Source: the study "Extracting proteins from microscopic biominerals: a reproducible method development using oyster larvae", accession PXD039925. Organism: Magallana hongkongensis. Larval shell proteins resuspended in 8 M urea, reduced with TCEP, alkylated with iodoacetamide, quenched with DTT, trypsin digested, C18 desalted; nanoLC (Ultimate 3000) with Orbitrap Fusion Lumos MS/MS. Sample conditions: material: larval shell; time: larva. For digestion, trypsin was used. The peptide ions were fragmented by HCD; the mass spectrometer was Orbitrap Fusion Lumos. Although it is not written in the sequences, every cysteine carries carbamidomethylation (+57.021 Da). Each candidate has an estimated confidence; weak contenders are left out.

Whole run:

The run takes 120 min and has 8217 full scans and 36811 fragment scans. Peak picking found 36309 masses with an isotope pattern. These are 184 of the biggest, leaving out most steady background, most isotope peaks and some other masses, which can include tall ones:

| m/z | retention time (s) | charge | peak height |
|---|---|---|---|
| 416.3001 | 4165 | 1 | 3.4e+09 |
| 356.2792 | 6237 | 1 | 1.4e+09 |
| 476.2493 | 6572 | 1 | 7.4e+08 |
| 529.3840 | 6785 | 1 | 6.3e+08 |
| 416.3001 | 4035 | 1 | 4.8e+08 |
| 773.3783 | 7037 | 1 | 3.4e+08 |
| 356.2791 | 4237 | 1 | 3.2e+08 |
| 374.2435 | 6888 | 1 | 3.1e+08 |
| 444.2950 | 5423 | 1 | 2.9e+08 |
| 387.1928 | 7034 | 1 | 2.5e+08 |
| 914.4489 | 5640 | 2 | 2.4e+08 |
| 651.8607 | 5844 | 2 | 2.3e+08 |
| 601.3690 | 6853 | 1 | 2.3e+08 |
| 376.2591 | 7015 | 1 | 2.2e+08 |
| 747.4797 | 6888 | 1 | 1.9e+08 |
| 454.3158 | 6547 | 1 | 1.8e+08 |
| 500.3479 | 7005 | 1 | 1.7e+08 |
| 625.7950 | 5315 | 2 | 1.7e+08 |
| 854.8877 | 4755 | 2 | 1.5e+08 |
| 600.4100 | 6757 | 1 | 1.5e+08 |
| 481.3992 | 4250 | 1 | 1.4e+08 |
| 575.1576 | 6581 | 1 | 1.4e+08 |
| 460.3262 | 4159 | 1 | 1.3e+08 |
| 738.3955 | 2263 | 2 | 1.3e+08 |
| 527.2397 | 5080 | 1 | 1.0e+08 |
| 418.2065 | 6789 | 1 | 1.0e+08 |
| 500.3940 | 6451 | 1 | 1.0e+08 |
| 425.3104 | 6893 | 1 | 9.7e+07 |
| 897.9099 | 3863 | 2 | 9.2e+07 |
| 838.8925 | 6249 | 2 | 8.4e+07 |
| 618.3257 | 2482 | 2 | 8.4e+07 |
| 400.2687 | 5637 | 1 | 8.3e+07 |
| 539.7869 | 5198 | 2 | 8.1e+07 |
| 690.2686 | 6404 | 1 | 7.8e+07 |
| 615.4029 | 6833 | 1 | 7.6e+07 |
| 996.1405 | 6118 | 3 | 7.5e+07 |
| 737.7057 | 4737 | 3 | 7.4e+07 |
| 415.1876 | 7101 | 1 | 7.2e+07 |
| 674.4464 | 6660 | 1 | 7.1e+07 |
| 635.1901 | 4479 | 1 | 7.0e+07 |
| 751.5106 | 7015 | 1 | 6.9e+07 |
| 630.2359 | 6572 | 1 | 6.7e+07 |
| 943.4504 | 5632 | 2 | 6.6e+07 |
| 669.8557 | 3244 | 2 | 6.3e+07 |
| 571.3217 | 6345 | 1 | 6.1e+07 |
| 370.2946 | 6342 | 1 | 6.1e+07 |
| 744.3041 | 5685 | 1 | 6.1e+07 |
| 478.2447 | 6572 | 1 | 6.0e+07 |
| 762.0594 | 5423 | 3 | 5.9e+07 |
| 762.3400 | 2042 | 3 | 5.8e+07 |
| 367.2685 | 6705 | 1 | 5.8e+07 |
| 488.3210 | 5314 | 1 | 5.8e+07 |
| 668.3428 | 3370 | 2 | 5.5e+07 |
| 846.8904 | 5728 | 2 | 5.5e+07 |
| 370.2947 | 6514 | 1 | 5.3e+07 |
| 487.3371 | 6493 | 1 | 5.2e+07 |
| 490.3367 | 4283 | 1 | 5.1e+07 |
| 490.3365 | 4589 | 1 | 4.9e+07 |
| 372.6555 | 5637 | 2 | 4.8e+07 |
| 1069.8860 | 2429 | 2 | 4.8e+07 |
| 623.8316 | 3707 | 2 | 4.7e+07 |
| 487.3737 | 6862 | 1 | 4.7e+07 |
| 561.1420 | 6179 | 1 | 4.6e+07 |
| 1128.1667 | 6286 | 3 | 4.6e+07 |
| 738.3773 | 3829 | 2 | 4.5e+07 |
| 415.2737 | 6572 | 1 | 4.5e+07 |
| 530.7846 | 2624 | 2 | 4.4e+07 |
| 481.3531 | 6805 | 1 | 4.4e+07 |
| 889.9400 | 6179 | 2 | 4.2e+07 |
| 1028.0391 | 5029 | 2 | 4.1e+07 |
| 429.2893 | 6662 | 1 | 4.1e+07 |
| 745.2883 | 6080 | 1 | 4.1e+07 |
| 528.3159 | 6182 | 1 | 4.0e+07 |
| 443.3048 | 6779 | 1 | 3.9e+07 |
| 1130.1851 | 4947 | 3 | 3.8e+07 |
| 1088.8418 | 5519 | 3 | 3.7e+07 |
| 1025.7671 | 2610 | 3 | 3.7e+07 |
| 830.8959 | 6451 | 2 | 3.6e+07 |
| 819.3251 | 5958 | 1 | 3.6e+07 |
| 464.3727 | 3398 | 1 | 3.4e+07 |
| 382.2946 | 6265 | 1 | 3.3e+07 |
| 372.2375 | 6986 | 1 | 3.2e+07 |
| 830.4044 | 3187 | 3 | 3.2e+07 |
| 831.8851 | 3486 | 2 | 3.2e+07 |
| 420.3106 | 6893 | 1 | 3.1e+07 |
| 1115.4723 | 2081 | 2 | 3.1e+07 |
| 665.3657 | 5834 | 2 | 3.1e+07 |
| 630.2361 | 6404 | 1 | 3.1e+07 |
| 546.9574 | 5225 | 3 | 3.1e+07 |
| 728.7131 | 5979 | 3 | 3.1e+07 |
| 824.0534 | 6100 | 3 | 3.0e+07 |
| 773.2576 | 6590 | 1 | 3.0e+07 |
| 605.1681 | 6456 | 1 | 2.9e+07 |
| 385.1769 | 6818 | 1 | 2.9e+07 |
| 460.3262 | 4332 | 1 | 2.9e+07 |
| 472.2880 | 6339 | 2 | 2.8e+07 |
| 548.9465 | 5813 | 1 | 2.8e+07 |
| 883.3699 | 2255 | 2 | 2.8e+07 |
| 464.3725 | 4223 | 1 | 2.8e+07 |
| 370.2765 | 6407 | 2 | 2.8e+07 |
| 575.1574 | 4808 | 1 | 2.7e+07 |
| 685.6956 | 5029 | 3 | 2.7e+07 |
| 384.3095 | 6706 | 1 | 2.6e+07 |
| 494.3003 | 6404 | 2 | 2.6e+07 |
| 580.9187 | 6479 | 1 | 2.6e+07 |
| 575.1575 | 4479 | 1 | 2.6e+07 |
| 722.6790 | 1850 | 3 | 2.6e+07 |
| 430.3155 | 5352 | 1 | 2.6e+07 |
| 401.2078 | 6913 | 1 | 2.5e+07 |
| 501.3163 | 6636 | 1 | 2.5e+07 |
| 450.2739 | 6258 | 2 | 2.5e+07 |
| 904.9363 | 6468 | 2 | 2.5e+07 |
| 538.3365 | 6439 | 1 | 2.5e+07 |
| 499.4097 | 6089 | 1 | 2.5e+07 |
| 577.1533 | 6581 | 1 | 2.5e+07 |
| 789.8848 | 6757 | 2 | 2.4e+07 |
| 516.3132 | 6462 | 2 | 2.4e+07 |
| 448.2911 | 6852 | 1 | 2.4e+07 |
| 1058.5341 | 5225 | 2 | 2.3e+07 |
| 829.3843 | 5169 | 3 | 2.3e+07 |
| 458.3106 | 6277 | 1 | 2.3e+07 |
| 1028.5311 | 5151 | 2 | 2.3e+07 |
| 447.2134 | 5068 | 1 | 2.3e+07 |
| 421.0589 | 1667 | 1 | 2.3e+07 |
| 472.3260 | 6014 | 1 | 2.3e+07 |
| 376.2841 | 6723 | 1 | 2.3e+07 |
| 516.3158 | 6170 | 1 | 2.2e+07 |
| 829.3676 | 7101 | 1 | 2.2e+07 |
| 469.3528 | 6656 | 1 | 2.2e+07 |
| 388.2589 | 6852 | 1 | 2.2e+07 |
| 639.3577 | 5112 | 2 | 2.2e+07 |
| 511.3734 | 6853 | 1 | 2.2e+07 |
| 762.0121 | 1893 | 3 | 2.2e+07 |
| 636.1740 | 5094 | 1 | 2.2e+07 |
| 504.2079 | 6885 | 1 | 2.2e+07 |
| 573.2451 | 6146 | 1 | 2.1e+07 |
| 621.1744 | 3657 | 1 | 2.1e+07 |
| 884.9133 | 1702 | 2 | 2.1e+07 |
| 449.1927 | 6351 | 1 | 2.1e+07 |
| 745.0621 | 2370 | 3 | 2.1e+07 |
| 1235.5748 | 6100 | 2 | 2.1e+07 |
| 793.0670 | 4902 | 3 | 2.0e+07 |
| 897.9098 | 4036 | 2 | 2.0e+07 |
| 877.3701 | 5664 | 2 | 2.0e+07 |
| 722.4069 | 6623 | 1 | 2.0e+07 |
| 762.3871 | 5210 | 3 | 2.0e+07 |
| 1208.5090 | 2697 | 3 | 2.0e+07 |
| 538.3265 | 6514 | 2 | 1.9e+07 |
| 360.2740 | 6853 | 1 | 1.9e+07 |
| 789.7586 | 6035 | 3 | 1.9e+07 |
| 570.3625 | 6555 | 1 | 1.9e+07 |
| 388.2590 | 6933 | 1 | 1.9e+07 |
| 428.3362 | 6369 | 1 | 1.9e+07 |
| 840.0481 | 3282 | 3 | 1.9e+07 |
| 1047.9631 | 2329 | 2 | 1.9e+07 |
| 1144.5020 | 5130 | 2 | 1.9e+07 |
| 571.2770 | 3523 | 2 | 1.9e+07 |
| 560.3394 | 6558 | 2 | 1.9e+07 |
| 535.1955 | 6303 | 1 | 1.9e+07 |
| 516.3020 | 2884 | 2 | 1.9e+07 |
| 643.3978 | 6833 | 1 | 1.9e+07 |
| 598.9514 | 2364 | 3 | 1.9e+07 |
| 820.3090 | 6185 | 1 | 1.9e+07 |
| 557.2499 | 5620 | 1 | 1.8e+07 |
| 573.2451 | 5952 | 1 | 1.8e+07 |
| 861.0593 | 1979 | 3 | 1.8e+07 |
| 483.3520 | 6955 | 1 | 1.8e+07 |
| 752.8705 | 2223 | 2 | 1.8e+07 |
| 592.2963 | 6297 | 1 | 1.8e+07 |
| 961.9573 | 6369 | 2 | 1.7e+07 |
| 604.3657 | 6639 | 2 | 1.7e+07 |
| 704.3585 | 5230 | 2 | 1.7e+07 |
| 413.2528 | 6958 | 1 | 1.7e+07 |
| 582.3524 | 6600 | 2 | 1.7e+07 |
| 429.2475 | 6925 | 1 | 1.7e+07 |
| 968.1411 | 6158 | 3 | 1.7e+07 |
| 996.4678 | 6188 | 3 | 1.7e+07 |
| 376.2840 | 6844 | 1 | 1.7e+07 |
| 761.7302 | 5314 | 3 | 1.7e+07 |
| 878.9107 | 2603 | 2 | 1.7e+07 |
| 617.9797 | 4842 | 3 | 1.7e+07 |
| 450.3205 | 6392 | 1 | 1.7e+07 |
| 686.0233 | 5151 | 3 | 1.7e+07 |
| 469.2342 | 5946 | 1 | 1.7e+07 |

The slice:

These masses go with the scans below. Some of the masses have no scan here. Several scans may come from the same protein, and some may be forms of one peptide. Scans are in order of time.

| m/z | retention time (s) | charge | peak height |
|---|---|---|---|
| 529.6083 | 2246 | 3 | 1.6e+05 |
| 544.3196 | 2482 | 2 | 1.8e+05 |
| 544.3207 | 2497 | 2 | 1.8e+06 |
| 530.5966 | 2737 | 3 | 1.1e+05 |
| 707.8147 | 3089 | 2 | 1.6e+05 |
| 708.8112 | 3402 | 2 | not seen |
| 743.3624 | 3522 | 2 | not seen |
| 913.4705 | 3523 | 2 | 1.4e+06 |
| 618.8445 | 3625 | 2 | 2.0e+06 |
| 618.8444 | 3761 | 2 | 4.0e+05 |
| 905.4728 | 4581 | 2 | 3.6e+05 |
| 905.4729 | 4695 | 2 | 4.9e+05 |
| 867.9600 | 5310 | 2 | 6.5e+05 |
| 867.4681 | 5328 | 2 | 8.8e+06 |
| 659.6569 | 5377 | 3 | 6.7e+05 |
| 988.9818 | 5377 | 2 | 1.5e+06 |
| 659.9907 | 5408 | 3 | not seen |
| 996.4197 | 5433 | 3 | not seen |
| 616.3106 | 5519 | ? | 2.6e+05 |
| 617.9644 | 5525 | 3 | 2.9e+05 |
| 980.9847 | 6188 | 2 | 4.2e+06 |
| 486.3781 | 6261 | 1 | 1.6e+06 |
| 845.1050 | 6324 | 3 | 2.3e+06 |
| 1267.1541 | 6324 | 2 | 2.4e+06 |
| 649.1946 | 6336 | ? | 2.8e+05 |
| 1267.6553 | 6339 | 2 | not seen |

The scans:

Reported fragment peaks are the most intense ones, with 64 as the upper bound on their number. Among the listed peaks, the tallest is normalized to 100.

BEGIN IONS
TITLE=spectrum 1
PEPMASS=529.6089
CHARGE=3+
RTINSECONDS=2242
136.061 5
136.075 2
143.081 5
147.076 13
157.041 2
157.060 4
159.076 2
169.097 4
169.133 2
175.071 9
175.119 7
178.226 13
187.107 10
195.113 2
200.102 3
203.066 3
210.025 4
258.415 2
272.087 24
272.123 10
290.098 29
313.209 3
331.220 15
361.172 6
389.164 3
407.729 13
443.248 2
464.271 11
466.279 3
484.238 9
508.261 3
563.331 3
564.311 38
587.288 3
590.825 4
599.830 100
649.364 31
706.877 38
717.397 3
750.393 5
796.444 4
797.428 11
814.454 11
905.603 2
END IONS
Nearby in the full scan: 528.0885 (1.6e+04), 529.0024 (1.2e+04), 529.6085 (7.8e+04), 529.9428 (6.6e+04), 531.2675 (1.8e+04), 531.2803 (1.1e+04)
Ranked matches:
  SSDVAAEIPLSADRR [99%]
Peak labels: 143.08 (int AA), 147.08 (a2), 157.06 (b2-H2O), 159.08 (int SA), 175.07 (b2), 175.12 (y1), 203.07 (int SD), 272.09 (b3-H2O), 272.12 (int AAE), 290.10 (b3), 313.21 (y2-H2O), 331.22 (y2), 361.17 (a4), 389.16 (b4), 407.73 (y7++), 464.27 (y8++), 484.24 (int PLSAD), 564.31 (y10++), 587.29 (y5-NH3), 590.83 (y11-H2O++), 599.83 (y11++), 649.36 (y12++), 706.88 (y13++), 717.40 (y6), 750.39 (y14++), 796.44 (y7-H2O), 797.43 (y7-NH3), 814.45 (y7)

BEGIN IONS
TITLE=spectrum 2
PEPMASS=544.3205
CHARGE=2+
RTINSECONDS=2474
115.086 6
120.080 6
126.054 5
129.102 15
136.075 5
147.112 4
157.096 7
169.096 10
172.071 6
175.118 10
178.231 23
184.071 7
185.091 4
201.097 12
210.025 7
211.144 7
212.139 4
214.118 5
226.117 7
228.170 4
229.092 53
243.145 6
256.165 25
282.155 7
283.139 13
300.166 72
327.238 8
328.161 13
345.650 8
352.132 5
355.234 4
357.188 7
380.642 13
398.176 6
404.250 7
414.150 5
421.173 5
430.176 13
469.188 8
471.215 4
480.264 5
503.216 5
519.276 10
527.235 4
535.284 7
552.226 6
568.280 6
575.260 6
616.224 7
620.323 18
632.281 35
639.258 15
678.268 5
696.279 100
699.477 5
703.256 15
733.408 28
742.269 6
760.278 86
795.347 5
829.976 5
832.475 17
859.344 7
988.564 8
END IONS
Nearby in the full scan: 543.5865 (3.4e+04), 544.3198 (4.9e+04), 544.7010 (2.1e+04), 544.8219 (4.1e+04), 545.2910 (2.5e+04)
Ranked matches:
  VGVVITDGISK [99%]
Peak labels: 129.10 (a2), 147.11 (y1), 157.10 (b2), 228.17 (a3), 256.17 (b3), 327.24 (a4), 355.23 (b4), 404.25 (y4), 519.28 (y5), 620.32 (y6), 733.41 (y7), 832.48 (y8), 988.56 (y10)

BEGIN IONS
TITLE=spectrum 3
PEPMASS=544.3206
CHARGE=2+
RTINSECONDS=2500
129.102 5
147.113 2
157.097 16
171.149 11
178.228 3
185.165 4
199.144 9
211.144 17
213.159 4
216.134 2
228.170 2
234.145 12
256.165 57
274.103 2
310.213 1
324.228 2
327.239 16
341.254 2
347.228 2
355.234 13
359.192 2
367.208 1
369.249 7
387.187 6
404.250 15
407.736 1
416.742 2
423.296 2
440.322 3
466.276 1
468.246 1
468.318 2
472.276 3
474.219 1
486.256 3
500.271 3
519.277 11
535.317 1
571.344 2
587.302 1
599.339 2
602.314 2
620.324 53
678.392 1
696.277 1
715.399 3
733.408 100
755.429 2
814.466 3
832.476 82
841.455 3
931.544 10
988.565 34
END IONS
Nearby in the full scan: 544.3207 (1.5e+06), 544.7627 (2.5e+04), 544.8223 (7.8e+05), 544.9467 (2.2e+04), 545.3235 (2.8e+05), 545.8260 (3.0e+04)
The same precursor as scan 2 and at about the same time. Shared peaks include scan 2's b4, y1, y4, y5, y6, y7, y8 and y10.
Ranked matches:
  VGVVITDGISK [99%]
Peak labels: 129.10 (a2), 147.11 (y1), 157.10 (b2), 171.15 (int VV-CO), 185.17 (int VI-CO), 199.14 (int VV), 213.16 (int VI), 216.13 (y2-H2O), 228.17 (a3), 234.15 (y2), 256.17 (b3), 274.10 (int TDG), 327.24 (a4), 347.23 (y3), 355.23 (b4), 367.21 (y7++), 369.25 (int GVVI), 387.19 (int ITDG), 404.25 (y4), 407.74 (y8-H2O++), 416.74 (y8++), 440.32 (a5), 466.28 (y9++), 468.32 (b5), 519.28 (y5), 535.32 (p-H2O++), 602.31 (y6-H2O), 620.32 (y6), 715.40 (y7-H2O), 733.41 (y7), 814.47 (y8-H2O), 832.48 (y8), 931.54 (y9), 988.57 (y10)

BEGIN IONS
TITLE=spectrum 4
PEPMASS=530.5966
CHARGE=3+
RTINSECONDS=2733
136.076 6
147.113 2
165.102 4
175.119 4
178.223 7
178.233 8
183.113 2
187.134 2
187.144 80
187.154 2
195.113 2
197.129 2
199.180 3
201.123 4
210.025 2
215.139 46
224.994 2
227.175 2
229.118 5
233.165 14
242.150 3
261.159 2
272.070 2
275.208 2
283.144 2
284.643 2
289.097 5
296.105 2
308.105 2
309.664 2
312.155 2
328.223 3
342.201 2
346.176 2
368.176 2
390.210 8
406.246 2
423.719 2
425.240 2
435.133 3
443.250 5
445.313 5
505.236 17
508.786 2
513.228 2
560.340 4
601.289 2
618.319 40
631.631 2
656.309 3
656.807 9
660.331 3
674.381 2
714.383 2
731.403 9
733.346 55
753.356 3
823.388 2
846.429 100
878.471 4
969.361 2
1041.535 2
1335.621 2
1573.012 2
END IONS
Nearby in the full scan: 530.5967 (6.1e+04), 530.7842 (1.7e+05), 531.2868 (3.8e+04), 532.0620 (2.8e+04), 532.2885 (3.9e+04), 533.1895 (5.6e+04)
Ranked matches:
  FIQCYFGNN[Deamidated]GLKK [90%]
Peak labels: 136.08 (Y immonium), 147.11 (y1), 233.17 (a2), 261.16 (b2), 275.21 (y2), 445.31 (y4), 560.34 (y5), 601.29 (y10++), 656.81 (y11-NH3++), 674.38 (y6), 714.38 (y7-NH3), 731.40 (y7), 878.47 (y8), 1041.54 (y9)

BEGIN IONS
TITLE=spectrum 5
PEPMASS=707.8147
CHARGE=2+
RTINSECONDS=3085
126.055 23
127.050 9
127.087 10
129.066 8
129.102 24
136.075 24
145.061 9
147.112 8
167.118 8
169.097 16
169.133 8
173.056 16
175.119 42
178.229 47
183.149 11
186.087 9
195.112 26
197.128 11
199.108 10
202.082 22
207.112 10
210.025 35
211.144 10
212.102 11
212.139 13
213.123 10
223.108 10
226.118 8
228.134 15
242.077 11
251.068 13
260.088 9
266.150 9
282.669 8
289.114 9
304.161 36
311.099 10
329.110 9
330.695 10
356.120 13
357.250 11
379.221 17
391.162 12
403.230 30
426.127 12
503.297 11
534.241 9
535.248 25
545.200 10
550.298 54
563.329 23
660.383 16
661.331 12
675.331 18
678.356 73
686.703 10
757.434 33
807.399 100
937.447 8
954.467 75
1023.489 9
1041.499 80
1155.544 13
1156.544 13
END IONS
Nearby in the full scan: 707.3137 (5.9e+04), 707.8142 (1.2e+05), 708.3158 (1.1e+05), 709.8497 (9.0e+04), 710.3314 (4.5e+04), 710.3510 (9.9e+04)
Ranked matches:
  GDSNSFEQFVER [99%]
Peak labels: 145.06 (a2), 173.06 (b2), 175.12 (y1), 202.08 (int SN), 242.08 (b3-H2O), 260.09 (b3), 289.11 (int SNS), 304.16 (y2), 356.12 (b4-H2O), 403.23 (y3), 550.30 (y4), 661.33 (y5-NH3), 678.36 (y5), 807.40 (y6), 937.45 (y7-NH3), 954.47 (y7), 1023.49 (y8-H2O), 1041.50 (y8), 1155.54 (y9), 1156.54 (y9 isotope)

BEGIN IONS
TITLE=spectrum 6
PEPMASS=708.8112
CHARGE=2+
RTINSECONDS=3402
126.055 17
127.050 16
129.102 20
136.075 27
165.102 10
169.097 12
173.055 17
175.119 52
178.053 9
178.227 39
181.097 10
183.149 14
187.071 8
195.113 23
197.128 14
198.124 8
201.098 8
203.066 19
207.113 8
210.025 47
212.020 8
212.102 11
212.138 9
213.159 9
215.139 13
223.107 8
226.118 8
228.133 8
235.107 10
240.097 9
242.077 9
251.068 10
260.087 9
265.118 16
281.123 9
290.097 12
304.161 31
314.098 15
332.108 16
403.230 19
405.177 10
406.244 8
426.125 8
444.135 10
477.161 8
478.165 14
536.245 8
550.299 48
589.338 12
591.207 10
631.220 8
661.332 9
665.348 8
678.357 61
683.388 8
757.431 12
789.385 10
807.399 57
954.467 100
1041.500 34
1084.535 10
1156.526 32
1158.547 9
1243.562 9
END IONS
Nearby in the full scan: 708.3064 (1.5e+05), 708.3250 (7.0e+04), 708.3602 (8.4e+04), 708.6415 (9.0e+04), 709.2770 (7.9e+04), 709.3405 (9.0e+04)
Ranked matches:
  GDSN[Deamidated]SFEQFVER via the M+1 peak [90%]
Peak labels: 173.06 (b2), 175.12 (y1), 203.07 (int DS), 207.11 (int SF-CO), 235.11 (int SF), 242.08 (b3-H2O), 260.09 (b3), 290.10 (int SN[Deamidated]S), 304.16 (y2), 403.23 (y3), 405.18 (int FEQ), 444.14 (b5-H2O), 550.30 (y4), 591.21 (b6-H2O), 661.33 (y5-NH3), 678.36 (y5), 789.39 (y6-H2O), 807.40 (y6), 954.47 (y7), 1041.50 (y8), 1156.53 (y9), 1243.56 (y10)

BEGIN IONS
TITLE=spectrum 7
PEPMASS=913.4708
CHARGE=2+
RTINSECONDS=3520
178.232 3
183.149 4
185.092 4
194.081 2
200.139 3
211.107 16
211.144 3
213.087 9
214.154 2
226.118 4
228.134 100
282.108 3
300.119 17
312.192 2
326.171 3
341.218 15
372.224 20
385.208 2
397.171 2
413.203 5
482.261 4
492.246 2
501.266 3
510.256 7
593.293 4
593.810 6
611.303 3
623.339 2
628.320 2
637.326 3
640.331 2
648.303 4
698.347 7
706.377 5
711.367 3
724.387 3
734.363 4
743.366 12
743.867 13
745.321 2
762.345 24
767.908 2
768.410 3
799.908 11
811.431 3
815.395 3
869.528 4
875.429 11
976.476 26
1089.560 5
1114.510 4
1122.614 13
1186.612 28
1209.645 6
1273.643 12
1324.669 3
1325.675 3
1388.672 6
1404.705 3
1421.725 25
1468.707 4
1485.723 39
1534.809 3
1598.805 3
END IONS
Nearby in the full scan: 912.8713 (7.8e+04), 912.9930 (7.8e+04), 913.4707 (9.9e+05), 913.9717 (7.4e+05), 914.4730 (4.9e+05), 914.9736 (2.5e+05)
Ranked matches:
  VQLPDSPITINM[Oxidation]EPQK [99%]
Peak labels: 183.15 (int LP-CO), 185.09 (int SP), 200.14 (a2), 211.11 (b2-NH3), 211.14 (int LP), 213.09 (int PD), 226.12 (int PQ), 228.13 (b2), 282.11 (int PDS-H2O), 300.12 (int PDS), 312.19 (int PIT), 326.17 (int LPD), 341.22 (b3), 372.22 (y3), 397.17 (int PDSP), 413.20 (int LPDS), 501.27 (y4), 510.26 (int PDSPI), 593.81 (y10++), 611.30 (int PDSPIT), 628.32 (y11-H2O++), 637.33 (y11++), 640.33 (b6), 648.30 (y5), 698.35 (y6-CH4SO), 711.37 (y13-CH4SO++), 734.36 (y13-H2O++), 743.37 (y13++), 743.87 (y13++ isotope), 745.32 (y6-NH3), 762.35 (y6), 767.91 (y14-CH4SO++), 768.41 (y14-CH4SO++ isotope), 799.91 (y14++), 811.43 (y7-CH4SO), 875.43 (y7), 976.48 (y8), 1089.56 (y9), 1122.61 (y10-CH4SO), 1186.61 (y10), 1209.65 (y11-CH4SO), 1273.64 (y11), 1324.67 (y12-CH4SO), 1325.68 (b12), 1388.67 (y12), 1421.73 (y13-CH4SO), 1468.71 (y13-NH3), 1485.72 (y13), 1534.81 (y14-CH4SO), 1598.81 (y14)

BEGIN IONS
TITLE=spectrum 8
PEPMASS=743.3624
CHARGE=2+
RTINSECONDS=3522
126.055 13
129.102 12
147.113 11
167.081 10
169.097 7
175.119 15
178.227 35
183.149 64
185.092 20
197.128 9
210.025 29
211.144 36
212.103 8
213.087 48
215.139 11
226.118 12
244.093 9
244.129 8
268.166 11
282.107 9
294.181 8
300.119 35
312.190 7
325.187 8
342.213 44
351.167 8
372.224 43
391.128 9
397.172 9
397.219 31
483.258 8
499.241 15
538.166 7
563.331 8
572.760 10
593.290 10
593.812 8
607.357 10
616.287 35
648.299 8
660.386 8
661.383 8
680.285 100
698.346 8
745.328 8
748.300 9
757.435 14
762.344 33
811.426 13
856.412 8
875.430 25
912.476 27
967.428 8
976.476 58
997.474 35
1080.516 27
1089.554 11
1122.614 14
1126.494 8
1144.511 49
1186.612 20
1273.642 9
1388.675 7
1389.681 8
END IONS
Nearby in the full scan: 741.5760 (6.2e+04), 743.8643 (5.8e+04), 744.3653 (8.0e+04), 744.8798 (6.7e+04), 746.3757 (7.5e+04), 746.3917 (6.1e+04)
Relative to scan 7, the neutral mass is about 340.22 Da lighter. The peaks in common include that scan's y6, y7, y8, y9, y10, y10++, y11 and y12. Shifted by that mass: scan 7's b6 to 300.12 (b3 here).
Ranked matches:
  PDSPITINM[Oxidation]EPQK [99%]
Peak labels: 129.10 (y1-H2O), 147.11 (y1), 185.09 (a2), 213.09 (b2), 282.11 (b3-H2O), 294.18 (int PIT-H2O), 300.12 (b3), 312.19 (int PIT), 372.22 (y3), 391.13 (int NM[Oxidation]E), 397.17 (b4), 483.26 (y4-H2O), 593.29 (b6-H2O), 593.81 (y10++), 648.30 (y5), 698.35 (y6-CH4SO), 762.34 (y6), 811.43 (y7-CH4SO), 875.43 (y7), 912.48 (y8-CH4SO), 976.48 (y8), 1089.55 (y9), 1122.61 (y10-CH4SO), 1186.61 (y10), 1273.64 (y11), 1388.68 (y12), 1389.68 (y12 isotope)

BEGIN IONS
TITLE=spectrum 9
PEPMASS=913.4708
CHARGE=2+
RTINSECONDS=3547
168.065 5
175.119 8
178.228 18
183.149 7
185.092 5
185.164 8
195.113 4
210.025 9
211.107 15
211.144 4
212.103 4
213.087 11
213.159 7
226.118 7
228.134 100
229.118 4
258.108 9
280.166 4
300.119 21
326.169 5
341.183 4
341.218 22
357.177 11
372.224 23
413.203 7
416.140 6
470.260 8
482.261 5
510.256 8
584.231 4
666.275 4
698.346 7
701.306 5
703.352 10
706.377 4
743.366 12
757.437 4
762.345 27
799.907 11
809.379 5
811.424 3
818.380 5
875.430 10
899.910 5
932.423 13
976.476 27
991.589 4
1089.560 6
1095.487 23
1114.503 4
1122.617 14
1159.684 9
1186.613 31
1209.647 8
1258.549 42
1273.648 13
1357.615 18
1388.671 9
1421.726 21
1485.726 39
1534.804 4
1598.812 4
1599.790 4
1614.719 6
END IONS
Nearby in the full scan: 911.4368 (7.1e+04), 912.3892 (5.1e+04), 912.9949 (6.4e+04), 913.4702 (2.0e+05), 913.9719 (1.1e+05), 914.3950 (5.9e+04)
Same precursor as scan 7 and at about the same time. Recurring here: that scan's y9, y10, y11, y12, y13, y13++, y14 and y14++.
Ranked matches:
  VQLPDSPITINM[Oxidation]EPQK [99%]
Peak labels: 183.15 (int LP-CO), 185.09 (int SP), 211.11 (b2-NH3), 211.14 (int LP), 213.09 (int PD), 226.12 (int PQ), 228.13 (b2), 300.12 (int PDS), 326.17 (int LPD), 341.22 (b3), 372.22 (y3), 413.20 (int LPDS), 510.26 (int PDSPI), 698.35 (y6-CH4SO), 743.37 (y13++), 762.35 (y6), 799.91 (y14++), 875.43 (y7), 976.48 (y8), 1089.56 (y9), 1122.62 (y10-CH4SO), 1186.61 (y10), 1209.65 (y11-CH4SO), 1273.65 (y11), 1388.67 (y12), 1421.73 (y13-CH4SO), 1485.73 (y13), 1534.80 (y14-CH4SO), 1598.81 (y14)

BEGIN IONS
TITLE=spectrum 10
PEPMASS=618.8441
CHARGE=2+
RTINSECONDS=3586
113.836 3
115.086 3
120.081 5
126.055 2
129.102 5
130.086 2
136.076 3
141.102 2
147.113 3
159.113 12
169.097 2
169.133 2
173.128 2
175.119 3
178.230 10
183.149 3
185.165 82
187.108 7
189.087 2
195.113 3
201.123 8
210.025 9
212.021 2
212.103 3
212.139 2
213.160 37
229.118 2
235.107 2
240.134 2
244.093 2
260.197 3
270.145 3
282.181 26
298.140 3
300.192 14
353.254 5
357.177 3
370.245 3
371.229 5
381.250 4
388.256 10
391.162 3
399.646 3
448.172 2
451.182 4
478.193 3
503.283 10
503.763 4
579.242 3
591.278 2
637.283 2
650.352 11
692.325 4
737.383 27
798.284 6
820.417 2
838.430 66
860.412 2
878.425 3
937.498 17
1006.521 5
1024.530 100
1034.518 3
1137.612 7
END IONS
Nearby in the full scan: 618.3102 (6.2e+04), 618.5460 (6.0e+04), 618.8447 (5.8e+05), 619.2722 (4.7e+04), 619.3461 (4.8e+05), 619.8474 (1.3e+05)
Ranked matches:
  VLSVTSFDQLK [99%]
Peak labels: 120.08 (F immonium), 129.10 (y1-H2O), 130.09 (y1-NH3), 147.11 (y1), 159.11 (int SV-CO), 169.10 (int SV-H2O), 173.13 (int LS-CO), 185.17 (a2), 187.11 (int SV), 189.09 (int TS), 201.12 (int LS), 213.16 (b2), 235.11 (int SF), 244.09 (int DQ), 260.20 (y2), 282.18 (b3-H2O), 300.19 (b3), 357.18 (int DQL), 370.25 (y3-H2O), 371.23 (y3-NH3), 381.25 (b4-H2O), 388.26 (y3), 391.16 (int FDQ), 451.18 (int TSFD), 478.19 (int SFDQ), 503.28 (y4), 503.76 (y9-H2O++), 650.35 (y5), 737.38 (y6), 820.42 (y7-H2O), 838.43 (y7), 937.50 (y8), 1006.52 (y9-H2O), 1024.53 (y9), 1137.61 (y10)

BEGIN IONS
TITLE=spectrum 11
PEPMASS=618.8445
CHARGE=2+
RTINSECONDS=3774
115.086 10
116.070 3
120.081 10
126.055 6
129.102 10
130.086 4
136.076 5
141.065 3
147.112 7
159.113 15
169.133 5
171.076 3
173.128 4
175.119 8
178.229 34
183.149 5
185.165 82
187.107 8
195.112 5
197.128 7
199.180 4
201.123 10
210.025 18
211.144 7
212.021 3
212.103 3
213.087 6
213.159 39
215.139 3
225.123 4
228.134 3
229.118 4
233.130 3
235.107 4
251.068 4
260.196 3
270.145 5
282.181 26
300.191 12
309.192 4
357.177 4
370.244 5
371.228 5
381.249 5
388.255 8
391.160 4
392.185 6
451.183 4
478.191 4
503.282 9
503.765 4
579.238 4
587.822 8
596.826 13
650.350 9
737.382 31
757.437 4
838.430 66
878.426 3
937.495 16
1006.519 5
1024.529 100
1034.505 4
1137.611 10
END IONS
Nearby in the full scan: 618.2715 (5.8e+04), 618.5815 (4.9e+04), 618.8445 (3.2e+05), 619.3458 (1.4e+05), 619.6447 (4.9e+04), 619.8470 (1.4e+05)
The same precursor as scan 10, but 3 min later. Shared peaks include scan 10's y3, y4, y5, y6, y7, y8, y9 and y10.
Ranked matches:
  VLSVTSFDQLK [99%]
Peak labels: 120.08 (F immonium), 129.10 (y1-H2O), 130.09 (y1-NH3), 147.11 (y1), 159.11 (int SV-CO), 173.13 (int LS-CO), 185.17 (a2), 187.11 (int SV), 201.12 (int LS), 213.16 (b2), 235.11 (int SF), 260.20 (y2), 282.18 (b3-H2O), 300.19 (b3), 357.18 (int DQL), 370.24 (y3-H2O), 371.23 (y3-NH3), 381.25 (b4-H2O), 388.26 (y3), 391.16 (int FDQ), 451.18 (int TSFD), 478.19 (int SFDQ), 503.28 (y4), 503.77 (y9-H2O++), 650.35 (y5), 737.38 (y6), 838.43 (y7), 937.50 (y8), 1006.52 (y9-H2O), 1024.53 (y9), 1137.61 (y10)

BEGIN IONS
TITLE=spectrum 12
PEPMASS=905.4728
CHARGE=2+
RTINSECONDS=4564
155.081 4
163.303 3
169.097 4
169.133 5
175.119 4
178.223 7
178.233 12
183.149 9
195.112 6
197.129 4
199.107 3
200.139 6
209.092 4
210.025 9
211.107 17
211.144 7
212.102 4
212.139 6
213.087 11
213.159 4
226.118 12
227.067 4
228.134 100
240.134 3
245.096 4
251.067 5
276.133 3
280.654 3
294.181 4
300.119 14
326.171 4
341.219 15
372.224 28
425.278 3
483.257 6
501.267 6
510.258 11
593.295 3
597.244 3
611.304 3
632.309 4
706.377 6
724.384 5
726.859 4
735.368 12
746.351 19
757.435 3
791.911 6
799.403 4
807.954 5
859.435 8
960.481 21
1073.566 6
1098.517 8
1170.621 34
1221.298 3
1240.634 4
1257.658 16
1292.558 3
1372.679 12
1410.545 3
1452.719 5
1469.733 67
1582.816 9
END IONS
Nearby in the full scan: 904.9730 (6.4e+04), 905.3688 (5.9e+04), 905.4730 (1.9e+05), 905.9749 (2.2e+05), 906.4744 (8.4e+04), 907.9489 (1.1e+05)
Relative to scan 7, the neutral mass is about 16.00 Da lighter. The peaks in common include scan 7's b2, b3, y3 and y4. Moved by the same mass: scan 7's y5 to 632.31, y6 to 746.35, y7 to 859.44, y8 to 960.48, y9 to 1073.57.
Ranked matches:
  VQLPDSPITINMEPQK [99%]
Peak labels: 183.15 (int LP-CO), 200.14 (a2), 211.11 (b2-NH3), 211.14 (int LP), 213.09 (int PD), 226.12 (int PQ), 228.13 (b2), 300.12 (int PDS), 326.17 (int LPD), 341.22 (b3), 372.22 (y3), 425.28 (int PITI), 483.26 (y4-H2O), 501.27 (y4), 510.26 (int PDSPI), 611.30 (int PDSPIT), 632.31 (y5), 726.86 (y13-NH3++), 735.37 (y13++), 746.35 (y6), 791.91 (y14++), 859.44 (y7), 960.48 (y8), 1073.57 (y9), 1170.62 (y10), 1240.63 (y11-NH3), 1257.66 (y11), 1372.68 (y12), 1469.73 (y13), 1582.82 (y14)

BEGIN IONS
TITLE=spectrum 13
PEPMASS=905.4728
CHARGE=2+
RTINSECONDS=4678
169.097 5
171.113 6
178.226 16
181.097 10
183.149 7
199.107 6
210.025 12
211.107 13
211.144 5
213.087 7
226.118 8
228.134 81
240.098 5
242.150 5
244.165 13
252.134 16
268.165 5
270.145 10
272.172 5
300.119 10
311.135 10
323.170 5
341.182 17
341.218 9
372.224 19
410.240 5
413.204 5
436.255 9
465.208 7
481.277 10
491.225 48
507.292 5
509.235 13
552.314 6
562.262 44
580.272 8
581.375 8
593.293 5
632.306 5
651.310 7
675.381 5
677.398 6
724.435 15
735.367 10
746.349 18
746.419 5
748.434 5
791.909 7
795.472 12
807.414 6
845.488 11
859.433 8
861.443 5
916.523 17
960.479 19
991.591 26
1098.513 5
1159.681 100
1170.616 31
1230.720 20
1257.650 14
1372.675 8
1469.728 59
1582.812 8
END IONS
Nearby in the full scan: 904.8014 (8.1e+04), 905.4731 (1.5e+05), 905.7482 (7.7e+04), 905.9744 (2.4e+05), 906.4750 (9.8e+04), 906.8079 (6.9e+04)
Same precursor as scan 12, but 2 min later. Shared peaks include that scan's y8, y10, y11, y12, y13, y13++, y14 and y14++.
Ranked matches:
  VQLPDSPITINMEPQK [98%]
Peak labels: 211.11 (b2-NH3), 228.13 (b2), 300.12 (int PDS), 341.22 (b3), 372.22 (y3), 413.20 (int LPDS), 632.31 (y5), 735.37 (y13++), 746.35 (y6), 791.91 (y14++), 859.43 (y7), 960.48 (y8), 1170.62 (y10), 1257.65 (y11), 1372.68 (y12), 1469.73 (y13), 1582.81 (y14)

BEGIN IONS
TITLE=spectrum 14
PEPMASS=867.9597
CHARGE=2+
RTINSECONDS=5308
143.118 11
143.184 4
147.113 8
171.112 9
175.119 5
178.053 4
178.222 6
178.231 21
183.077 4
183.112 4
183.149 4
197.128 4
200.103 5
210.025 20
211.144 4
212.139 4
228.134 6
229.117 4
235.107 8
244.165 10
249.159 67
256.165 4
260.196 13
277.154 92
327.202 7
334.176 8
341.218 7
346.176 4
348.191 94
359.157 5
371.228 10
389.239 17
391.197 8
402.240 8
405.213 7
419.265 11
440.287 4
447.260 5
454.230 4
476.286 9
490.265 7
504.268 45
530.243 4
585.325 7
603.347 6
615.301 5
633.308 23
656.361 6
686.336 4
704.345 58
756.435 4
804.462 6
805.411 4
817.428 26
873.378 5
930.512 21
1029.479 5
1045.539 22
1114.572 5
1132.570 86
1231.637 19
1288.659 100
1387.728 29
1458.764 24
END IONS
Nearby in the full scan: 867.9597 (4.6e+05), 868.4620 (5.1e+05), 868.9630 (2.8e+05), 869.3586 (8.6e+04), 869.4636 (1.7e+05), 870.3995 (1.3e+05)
Ranked matches:
  LYAVGVSDLIAEN[Deamidated]ELK [99%]
Peak labels: 143.12 (int AV-CO), 147.11 (y1), 171.11 (int AV), 228.13 (int AVG), 229.12 (int DL), 235.11 (int YA), 249.16 (a2), 256.17 (int VGV), 260.20 (y2), 277.15 (b2), 327.20 (int AVGV), 334.18 (int YAV), 348.19 (b3), 359.16 (int GVSD), 371.23 (y3-H2O), 389.24 (y3), 391.20 (int YAVG), 419.27 (a4), 447.26 (b4), 504.27 (y4), 603.35 (b6), 615.30 (y5-H2O), 633.31 (y5), 686.34 (y6-H2O), 704.35 (y6), 805.41 (b8), 817.43 (y7), 930.51 (y8), 1045.54 (y9), 1132.57 (y10), 1288.66 (y12), 1387.73 (y13), 1458.76 (y14)

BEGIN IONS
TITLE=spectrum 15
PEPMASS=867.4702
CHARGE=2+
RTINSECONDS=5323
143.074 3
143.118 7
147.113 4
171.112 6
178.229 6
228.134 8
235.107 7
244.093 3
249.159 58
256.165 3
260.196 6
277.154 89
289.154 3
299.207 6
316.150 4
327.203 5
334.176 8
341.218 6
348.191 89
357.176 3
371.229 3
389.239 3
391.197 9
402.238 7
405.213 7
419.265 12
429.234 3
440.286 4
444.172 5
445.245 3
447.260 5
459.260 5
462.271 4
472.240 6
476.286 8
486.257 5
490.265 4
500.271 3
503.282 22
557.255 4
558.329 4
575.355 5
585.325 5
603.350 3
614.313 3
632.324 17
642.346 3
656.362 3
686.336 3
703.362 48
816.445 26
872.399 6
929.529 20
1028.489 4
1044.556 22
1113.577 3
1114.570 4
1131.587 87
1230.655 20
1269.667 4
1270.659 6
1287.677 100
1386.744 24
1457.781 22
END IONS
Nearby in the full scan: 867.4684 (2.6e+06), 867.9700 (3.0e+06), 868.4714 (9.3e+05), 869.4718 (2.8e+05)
Against scan 14, the neutral mass is about 0.98 Da lighter. Recurring here: scan 14's b2, b3, b4, b6, y1, y2 and y3. Moved by the same mass: that scan's y4 to 503.28, y5 to 632.32, y6 to 703.36, y7 to 816.45, y8 to 929.53.
Ranked matches:
  LYAVGVSDLIAENELK [99%]
Peak labels: 143.12 (int AV-CO), 147.11 (y1), 171.11 (int AV), 228.13 (int AVG), 235.11 (int YA), 244.09 (int EN), 249.16 (a2), 256.17 (int VGV), 260.20 (y2), 277.15 (b2), 316.15 (int SDL), 327.20 (int AVGV), 334.18 (int YAV), 348.19 (b3), 357.18 (int NEL), 371.23 (y3-H2O), 389.24 (y3), 391.20 (int YAVG), 419.27 (a4), 429.23 (int SDLI), 444.17 (int AENE), 447.26 (b4), 486.26 (y4-NH3), 503.28 (y4), 575.36 (a6), 603.35 (b6), 614.31 (y5-H2O), 632.32 (y5), 686.34 (y6-NH3), 703.36 (y6), 816.45 (y7), 929.53 (y8), 1044.56 (y9), 1113.58 (y10-H2O), 1114.57 (y10-NH3), 1131.59 (y10), 1230.66 (y11), 1269.67 (y12-H2O), 1270.66 (y12-NH3), 1287.68 (y12), 1386.74 (y13), 1457.78 (y14)

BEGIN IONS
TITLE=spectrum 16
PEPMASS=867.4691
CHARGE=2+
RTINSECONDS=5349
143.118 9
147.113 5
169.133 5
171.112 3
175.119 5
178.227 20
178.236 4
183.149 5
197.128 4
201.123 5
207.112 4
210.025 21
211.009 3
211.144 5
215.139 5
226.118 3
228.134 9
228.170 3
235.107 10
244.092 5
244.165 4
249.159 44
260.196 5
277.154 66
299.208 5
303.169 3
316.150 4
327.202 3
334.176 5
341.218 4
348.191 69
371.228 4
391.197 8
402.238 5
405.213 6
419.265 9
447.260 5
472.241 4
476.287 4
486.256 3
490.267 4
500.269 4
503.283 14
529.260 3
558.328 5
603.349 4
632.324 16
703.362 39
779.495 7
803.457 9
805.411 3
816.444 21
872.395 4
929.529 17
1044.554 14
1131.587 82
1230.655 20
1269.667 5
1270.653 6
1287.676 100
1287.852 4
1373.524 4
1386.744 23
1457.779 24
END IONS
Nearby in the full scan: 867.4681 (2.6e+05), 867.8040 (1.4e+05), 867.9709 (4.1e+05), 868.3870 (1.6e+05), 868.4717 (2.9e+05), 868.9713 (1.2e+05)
The same precursor as scan 15 and at about the same time. Shared peaks include that scan's y7, y8, y9, y10, y11, y12, y13 and y14.
Ranked matches:
  LYAVGVSDLIAENELK [99%]
Peak labels: 143.12 (int AV-CO), 147.11 (y1), 171.11 (int AV), 207.11 (int YA-CO), 228.13 (int AVG), 235.11 (int YA), 244.09 (int EN), 249.16 (a2), 260.20 (y2), 277.15 (b2), 316.15 (int SDL), 327.20 (int AVGV), 334.18 (int YAV), 348.19 (b3), 371.23 (y3-H2O), 391.20 (int YAVG), 419.27 (a4), 447.26 (b4), 486.26 (y4-NH3), 503.28 (y4), 603.35 (b6), 632.32 (y5), 703.36 (y6), 805.41 (b8), 816.44 (y7), 929.53 (y8), 1044.55 (y9), 1131.59 (y10), 1230.66 (y11), 1269.67 (y12-H2O), 1270.65 (y12-NH3), 1287.68 (y12), 1386.74 (y13), 1457.78 (y14)

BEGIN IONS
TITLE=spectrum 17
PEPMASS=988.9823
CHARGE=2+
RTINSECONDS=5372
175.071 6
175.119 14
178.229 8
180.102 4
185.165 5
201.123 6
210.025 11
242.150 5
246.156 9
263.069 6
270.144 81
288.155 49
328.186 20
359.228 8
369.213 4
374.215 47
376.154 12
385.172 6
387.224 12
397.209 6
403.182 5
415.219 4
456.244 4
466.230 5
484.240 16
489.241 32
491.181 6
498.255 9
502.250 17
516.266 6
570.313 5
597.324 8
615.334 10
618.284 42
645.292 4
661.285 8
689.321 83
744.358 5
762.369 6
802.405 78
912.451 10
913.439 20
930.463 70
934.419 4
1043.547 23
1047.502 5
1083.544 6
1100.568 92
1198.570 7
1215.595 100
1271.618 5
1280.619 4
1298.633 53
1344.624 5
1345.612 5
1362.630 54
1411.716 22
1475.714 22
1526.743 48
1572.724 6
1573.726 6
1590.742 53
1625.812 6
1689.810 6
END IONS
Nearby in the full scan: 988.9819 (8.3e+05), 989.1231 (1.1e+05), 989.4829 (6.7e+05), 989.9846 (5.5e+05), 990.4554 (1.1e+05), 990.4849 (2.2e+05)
Ranked matches:
  SSLVDLM[Oxidation]DGLQLAEDQAR [99%]
Peak labels: 175.07 (b2), 175.12 (y1), 201.12 (int SL), 242.15 (int LQ), 246.16 (y2), 263.07 (int M[Oxidation]D), 270.14 (b3-H2O), 288.16 (b3), 328.19 (int LVD), 359.23 (a4), 369.21 (b4-H2O), 374.22 (y3), 376.15 (int DLM[Oxidation]), 387.22 (b4), 415.22 (int SLVD), 484.24 (b5-H2O), 489.24 (y4), 491.18 (int DLM[Oxidation]D), 502.25 (b5), 597.32 (b6-H2O), 615.33 (b6), 618.28 (y5), 689.32 (y6), 744.36 (b7-H2O), 762.37 (b7), 802.41 (y7), 912.45 (y8-H2O), 913.44 (y8-NH3), 930.46 (y8), 934.42 (b9), 1043.55 (y9), 1047.50 (b10), 1083.54 (y10-NH3), 1100.57 (y10), 1198.57 (y11-NH3), 1215.60 (y11), 1271.62 (b12-NH3), 1298.63 (y12-CH4SO), 1344.62 (y12-H2O), 1345.61 (y12-NH3), 1362.63 (y12), 1411.72 (y13-CH4SO), 1475.71 (y13), 1526.74 (y14-CH4SO), 1572.72 (y14-H2O), 1573.73 (y14-NH3), 1590.74 (y14), 1625.81 (y15-CH4SO), 1689.81 (y15)

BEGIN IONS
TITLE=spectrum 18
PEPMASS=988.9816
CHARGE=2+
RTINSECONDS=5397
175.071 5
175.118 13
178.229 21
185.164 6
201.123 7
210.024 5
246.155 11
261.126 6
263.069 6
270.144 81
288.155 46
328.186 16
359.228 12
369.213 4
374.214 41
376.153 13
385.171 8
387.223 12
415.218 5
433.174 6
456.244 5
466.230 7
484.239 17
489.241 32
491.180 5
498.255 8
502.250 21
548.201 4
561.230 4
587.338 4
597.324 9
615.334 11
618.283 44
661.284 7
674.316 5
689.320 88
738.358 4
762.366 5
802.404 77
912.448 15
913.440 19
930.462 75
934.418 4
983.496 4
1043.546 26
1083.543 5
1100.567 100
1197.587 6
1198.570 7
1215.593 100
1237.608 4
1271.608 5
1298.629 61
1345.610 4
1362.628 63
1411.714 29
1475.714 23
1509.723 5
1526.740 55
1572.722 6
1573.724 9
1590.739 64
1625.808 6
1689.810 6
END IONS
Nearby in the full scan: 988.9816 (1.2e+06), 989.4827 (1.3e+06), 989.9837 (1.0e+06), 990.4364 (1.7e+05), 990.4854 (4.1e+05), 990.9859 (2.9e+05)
Same precursor as scan 17 and at about the same time. Shared peaks include that scan's y8, y9, y10, y11, y12, y13, y14 and y15.
Ranked matches:
  SSLVDLM[Oxidation]DGLQLAEDQAR [99%]
Peak labels: 175.07 (b2), 175.12 (y1), 201.12 (int SL), 246.16 (y2), 261.13 (int LM[Oxidation]), 263.07 (int M[Oxidation]D), 270.14 (b3-H2O), 288.16 (b3), 328.19 (int LVD), 359.23 (a4), 369.21 (b4-H2O), 374.21 (y3), 376.15 (int DLM[Oxidation]), 387.22 (b4), 415.22 (int SLVD), 433.17 (int LM[Oxidation]DG), 484.24 (b5-H2O), 489.24 (y4), 491.18 (int DLM[Oxidation]D), 502.25 (b5), 587.34 (a6), 597.32 (b6-H2O), 615.33 (b6), 618.28 (y5), 689.32 (y6), 738.36 (y13++), 762.37 (b7), 802.40 (y7), 912.45 (y8-H2O), 913.44 (y8-NH3), 930.46 (y8), 934.42 (b9), 983.50 (b10-CH4SO), 1043.55 (y9), 1083.54 (y10-NH3), 1100.57 (y10), 1197.59 (y11-H2O), 1198.57 (y11-NH3), 1215.59 (y11), 1271.61 (b12-NH3), 1298.63 (y12-CH4SO), 1345.61 (y12-NH3), 1362.63 (y12), 1411.71 (y13-CH4SO), 1475.71 (y13), 1526.74 (y14-CH4SO), 1572.72 (y14-H2O), 1573.72 (y14-NH3), 1590.74 (y14), 1625.81 (y15-CH4SO), 1689.81 (y15)

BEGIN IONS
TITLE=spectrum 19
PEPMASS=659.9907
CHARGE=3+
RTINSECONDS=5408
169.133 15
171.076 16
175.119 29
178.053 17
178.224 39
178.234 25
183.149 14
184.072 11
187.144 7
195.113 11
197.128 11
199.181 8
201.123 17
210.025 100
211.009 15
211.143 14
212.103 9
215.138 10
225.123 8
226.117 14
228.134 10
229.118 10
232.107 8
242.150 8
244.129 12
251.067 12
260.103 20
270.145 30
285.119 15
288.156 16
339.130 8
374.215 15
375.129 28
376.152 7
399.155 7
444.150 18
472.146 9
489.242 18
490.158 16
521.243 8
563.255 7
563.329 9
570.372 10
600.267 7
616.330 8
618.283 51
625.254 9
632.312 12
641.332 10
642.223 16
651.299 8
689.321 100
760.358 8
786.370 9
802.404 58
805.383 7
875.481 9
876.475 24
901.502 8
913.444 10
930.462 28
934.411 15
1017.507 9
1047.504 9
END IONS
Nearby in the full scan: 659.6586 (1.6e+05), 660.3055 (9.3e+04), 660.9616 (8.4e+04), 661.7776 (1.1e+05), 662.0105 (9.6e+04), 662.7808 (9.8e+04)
Ranked matches:
  SSLVDLM[Oxidation]DGLQLAEDQAR via the M+1 peak [99%]
Peak labels: 175.12 (y1), 270.15 (b3-H2O), 288.16 (b3), 374.22 (y3), 376.15 (int DLM[Oxidation]), 489.24 (y4), 600.27 (y5-H2O), 618.28 (y5), 689.32 (y6), 802.40 (y7), 913.44 (y8-NH3), 930.46 (y8), 934.41 (b9), 1047.50 (b10)

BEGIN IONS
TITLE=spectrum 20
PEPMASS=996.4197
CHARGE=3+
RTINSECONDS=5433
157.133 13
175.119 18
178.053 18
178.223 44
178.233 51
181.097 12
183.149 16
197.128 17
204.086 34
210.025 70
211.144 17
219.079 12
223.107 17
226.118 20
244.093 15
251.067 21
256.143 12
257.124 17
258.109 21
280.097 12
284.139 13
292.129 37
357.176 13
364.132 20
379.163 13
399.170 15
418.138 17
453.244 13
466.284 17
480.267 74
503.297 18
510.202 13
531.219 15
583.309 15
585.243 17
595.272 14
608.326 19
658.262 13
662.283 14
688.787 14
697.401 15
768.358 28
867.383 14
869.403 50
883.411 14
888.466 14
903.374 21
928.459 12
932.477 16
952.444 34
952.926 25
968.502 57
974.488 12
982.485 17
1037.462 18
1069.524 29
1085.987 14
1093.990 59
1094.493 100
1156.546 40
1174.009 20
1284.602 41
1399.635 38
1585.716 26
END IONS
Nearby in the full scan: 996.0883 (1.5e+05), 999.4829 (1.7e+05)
Ranked matches:
  MSYQECPWGNFWDQSSLTCQPAHR via the M+2 peak [98%]
Peak labels: 175.12 (y1), 219.08 (b2), 364.13 (b3-H2O), 379.16 (int SYQ), 418.14 (int QEC), 480.27 (y4), 510.20 (b4), 608.33 (y5), 768.36 (y6), 869.40 (y7), 982.49 (y8), 1069.52 (y9), 1093.99 (y18++), 1094.49 (y18++ isotope), 1156.55 (y10), 1174.01 (y19++), 1284.60 (y11), 1399.64 (y12), 1585.72 (y13)

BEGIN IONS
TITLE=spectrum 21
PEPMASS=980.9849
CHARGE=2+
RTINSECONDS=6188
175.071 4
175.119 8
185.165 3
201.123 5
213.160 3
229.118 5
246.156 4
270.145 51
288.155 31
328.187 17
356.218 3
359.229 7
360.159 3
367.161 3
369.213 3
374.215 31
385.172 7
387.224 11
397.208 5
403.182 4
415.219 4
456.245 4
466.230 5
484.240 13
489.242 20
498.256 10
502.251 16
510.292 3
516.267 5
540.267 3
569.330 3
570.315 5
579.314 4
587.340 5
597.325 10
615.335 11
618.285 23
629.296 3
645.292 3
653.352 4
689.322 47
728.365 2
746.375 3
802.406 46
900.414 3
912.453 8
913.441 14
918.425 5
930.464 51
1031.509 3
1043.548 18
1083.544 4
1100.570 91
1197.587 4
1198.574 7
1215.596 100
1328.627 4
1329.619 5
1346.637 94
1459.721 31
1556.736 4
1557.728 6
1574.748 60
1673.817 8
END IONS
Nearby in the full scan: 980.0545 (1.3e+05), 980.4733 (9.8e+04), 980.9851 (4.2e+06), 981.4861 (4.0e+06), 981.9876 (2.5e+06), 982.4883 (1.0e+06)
Compared with scan 18, the neutral mass is about 15.99 Da lighter. Recurring here: that scan's y4, y5, y6, y7, y8, y9, y10 and y11. Shifted by that mass: that scan's b7 to 746.38, b9 to 918.43, y12 to 1346.64, y13 to 1459.72, y14 to 1574.75.
Ranked matches:
  SSLVDLMDGLQLAEDQAR [99%]
Peak labels: 175.07 (b2), 175.12 (y1), 185.17 (int LV-CO), 201.12 (int SL), 213.16 (int LV), 229.12 (int DL), 246.16 (y2), 270.15 (b3-H2O), 288.16 (b3), 328.19 (int LVD), 359.23 (a4), 360.16 (int DLM), 369.21 (b4-H2O), 374.22 (y3), 387.22 (b4), 415.22 (int SLVD), 484.24 (b5-H2O), 489.24 (y4), 502.25 (b5), 587.34 (a6), 597.33 (b6-H2O), 615.34 (b6), 618.29 (y5), 689.32 (y6), 728.37 (b7-H2O), 746.38 (b7), 802.41 (y7), 900.41 (b9-H2O), 912.45 (y8-H2O), 913.44 (y8-NH3), 918.43 (b9), 930.46 (y8), 1031.51 (b10), 1043.55 (y9), 1083.54 (y10-NH3), 1100.57 (y10), 1197.59 (y11-H2O), 1198.57 (y11-NH3), 1215.60 (y11), 1328.63 (y12-H2O), 1329.62 (y12-NH3), 1346.64 (y12), 1459.72 (y13), 1556.74 (y14-H2O), 1557.73 (y14-NH3), 1574.75 (y14), 1673.82 (y15)

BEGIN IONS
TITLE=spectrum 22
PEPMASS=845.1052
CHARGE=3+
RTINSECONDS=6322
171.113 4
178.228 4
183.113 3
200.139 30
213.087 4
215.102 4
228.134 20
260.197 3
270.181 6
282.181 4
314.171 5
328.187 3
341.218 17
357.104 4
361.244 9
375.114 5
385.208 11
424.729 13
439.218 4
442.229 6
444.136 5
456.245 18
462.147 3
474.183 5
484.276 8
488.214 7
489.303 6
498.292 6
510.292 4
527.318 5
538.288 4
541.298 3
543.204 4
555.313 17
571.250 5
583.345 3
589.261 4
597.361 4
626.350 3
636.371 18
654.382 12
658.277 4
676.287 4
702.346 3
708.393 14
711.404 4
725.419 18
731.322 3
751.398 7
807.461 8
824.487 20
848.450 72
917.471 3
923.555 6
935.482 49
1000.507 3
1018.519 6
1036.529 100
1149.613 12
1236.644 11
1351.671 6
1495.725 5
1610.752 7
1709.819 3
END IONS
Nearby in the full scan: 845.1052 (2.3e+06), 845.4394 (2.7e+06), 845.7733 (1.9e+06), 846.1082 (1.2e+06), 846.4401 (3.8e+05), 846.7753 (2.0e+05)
Ranked matches:
  NLLDVVAVVDGSDSITSPDFQTLK [99%]
Peak labels: 171.11 (int VA), 200.14 (a2), 213.09 (int PD), 215.10 (int DV), 228.13 (b2), 260.20 (y2), 270.18 (int VVA), 314.17 (int DVV), 328.19 (int LDV), 341.22 (b3), 361.24 (y3), 375.11 (int DGSD), 385.21 (int DVVA), 424.73 (y7++), 439.22 (b4-NH3), 456.25 (b4), 488.21 (int PDFQ), 489.30 (y4), 527.32 (a5), 538.29 (b5-NH3), 555.31 (b5), 589.26 (int PDFQT), 636.37 (y5), 654.38 (b6), 702.35 (int PDFQTL), 708.39 (b7-NH3), 725.42 (b7), 751.40 (y6), 807.46 (b8-NH3), 824.49 (b8), 848.45 (y7), 917.47 (y8-H2O), 923.56 (b9), 935.48 (y8), 1018.52 (y9-H2O), 1036.53 (y9), 1149.61 (y10), 1236.64 (y11), 1351.67 (y12), 1495.73 (y14), 1610.75 (y15), 1709.82 (y16)

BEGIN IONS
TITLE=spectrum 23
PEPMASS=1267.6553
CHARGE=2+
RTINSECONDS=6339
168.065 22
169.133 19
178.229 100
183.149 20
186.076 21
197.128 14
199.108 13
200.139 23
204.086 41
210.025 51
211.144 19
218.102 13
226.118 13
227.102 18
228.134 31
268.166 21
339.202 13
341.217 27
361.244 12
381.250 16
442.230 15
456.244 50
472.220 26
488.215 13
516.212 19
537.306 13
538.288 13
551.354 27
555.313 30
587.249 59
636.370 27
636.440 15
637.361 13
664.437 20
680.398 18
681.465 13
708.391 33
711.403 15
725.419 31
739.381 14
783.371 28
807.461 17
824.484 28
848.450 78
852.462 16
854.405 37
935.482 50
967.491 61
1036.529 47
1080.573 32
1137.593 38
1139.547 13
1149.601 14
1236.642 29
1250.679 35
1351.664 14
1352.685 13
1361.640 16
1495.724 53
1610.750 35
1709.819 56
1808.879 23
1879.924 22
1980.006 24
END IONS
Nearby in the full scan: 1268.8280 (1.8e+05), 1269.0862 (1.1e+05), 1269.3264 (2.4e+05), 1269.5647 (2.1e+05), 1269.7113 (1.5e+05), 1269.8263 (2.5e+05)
Ranked matches:
  NLLDVVAVVDGSDSITSPDFQTLK via the M+1 peak [99%]
Peak labels: 200.14 (a2), 228.13 (b2), 341.22 (b3), 361.24 (y3), 456.24 (b4), 488.22 (int PDFQ), 537.31 (b5-H2O), 538.29 (b5-NH3), 555.31 (b5), 636.37 (y5), 708.39 (b7-NH3), 725.42 (b7), 807.46 (b8-NH3), 824.48 (b8), 848.45 (y7), 935.48 (y8), 1036.53 (y9), 1236.64 (y11), 1351.66 (y12), 1495.72 (y14), 1610.75 (y15), 1709.82 (y16), 1808.88 (y17), 1879.92 (y18)

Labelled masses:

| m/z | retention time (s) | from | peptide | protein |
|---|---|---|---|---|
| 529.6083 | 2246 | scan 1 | SSDVAAEIPLSADRR | Cartilage matrix protein (A0A8W8N6E5) |
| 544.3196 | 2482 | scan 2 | VGVVITDGISK | Cartilage matrix protein (A0A8W8N6E5) |
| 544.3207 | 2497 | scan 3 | VGVVITDGISK | Cartilage matrix protein (A0A8W8N6E5) |
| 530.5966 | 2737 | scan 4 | FIQCYFGNN[Deamidated]GLKK | Cartilage matrix protein (A0A8W8N6E5) |
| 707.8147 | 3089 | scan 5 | GDSNSFEQFVER | Cartilage matrix protein (A0A8W8N6E5) |
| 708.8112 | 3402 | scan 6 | GDSN[Deamidated]SFEQFVER via the M+1 peak | Cartilage matrix protein (A0A8W8N6E5) |
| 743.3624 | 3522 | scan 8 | PDSPITINM[Oxidation]EPQK | Cartilage matrix protein (A0A8W8N6E5) |
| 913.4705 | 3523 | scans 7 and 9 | VQLPDSPITINM[Oxidation]EPQK | Cartilage matrix protein (A0A8W8N6E5) |
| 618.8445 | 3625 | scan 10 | VLSVTSFDQLK | Cartilage matrix protein (A0A8W8N6E5) |
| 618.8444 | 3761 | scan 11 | VLSVTSFDQLK | Cartilage matrix protein (A0A8W8N6E5) |
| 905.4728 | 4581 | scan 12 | VQLPDSPITINMEPQK | Cartilage matrix protein (A0A8W8N6E5) |
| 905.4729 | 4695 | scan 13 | VQLPDSPITINMEPQK | Cartilage matrix protein (A0A8W8N6E5) |
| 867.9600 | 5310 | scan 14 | LYAVGVSDLIAEN[Deamidated]ELK | Cartilage matrix protein (A0A8W8N6E5) |
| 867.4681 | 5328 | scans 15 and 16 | LYAVGVSDLIAENELK | Cartilage matrix protein (A0A8W8N6E5) |
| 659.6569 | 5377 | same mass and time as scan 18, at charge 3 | SSLVDLM[Oxidation]DGLQLAEDQAR | Cartilage matrix protein (A0A8W8N6E5) |
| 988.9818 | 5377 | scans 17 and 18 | SSLVDLM[Oxidation]DGLQLAEDQAR | Cartilage matrix protein (A0A8W8N6E5) |
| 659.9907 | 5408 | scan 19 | SSLVDLM[Oxidation]DGLQLAEDQAR via the M+1 peak | Cartilage matrix protein (A0A8W8N6E5) |
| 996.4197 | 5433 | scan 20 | MSYQECPWGNFWDQSSLTCQPAHR via the M+2 peak | Cartilage matrix protein (A0A8W8N6E5) |
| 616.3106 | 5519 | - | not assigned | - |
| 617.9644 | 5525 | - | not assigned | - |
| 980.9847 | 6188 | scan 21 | SSLVDLMDGLQLAEDQAR | Cartilage matrix protein (A0A8W8N6E5) |
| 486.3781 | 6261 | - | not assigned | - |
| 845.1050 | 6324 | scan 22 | NLLDVVAVVDGSDSITSPDFQTLK | Cartilage matrix protein (A0A8W8N6E5) |
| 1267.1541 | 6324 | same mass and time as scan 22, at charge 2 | NLLDVVAVVDGSDSITSPDFQTLK | Cartilage matrix protein (A0A8W8N6E5) |
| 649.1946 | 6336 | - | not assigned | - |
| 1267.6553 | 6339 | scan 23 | NLLDVVAVVDGSDSITSPDFQTLK via the M+1 peak | Cartilage matrix protein (A0A8W8N6E5) |

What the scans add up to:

- Scans 1, 2, 3, 4, 5, 6, 7, 8, 9, 10, 11, 12, 13, 14, 15, 16, 17, 18, 19, 20, 21, 22 and 23: 11 peptides of Cartilage matrix protein (A0A8W8N6E5, Magallana gigas). These scans cover residues 25-40, 146-187, 194-208, 248-258, 277-292, 301-311, 380-416 and 530-541 of its 775 residues.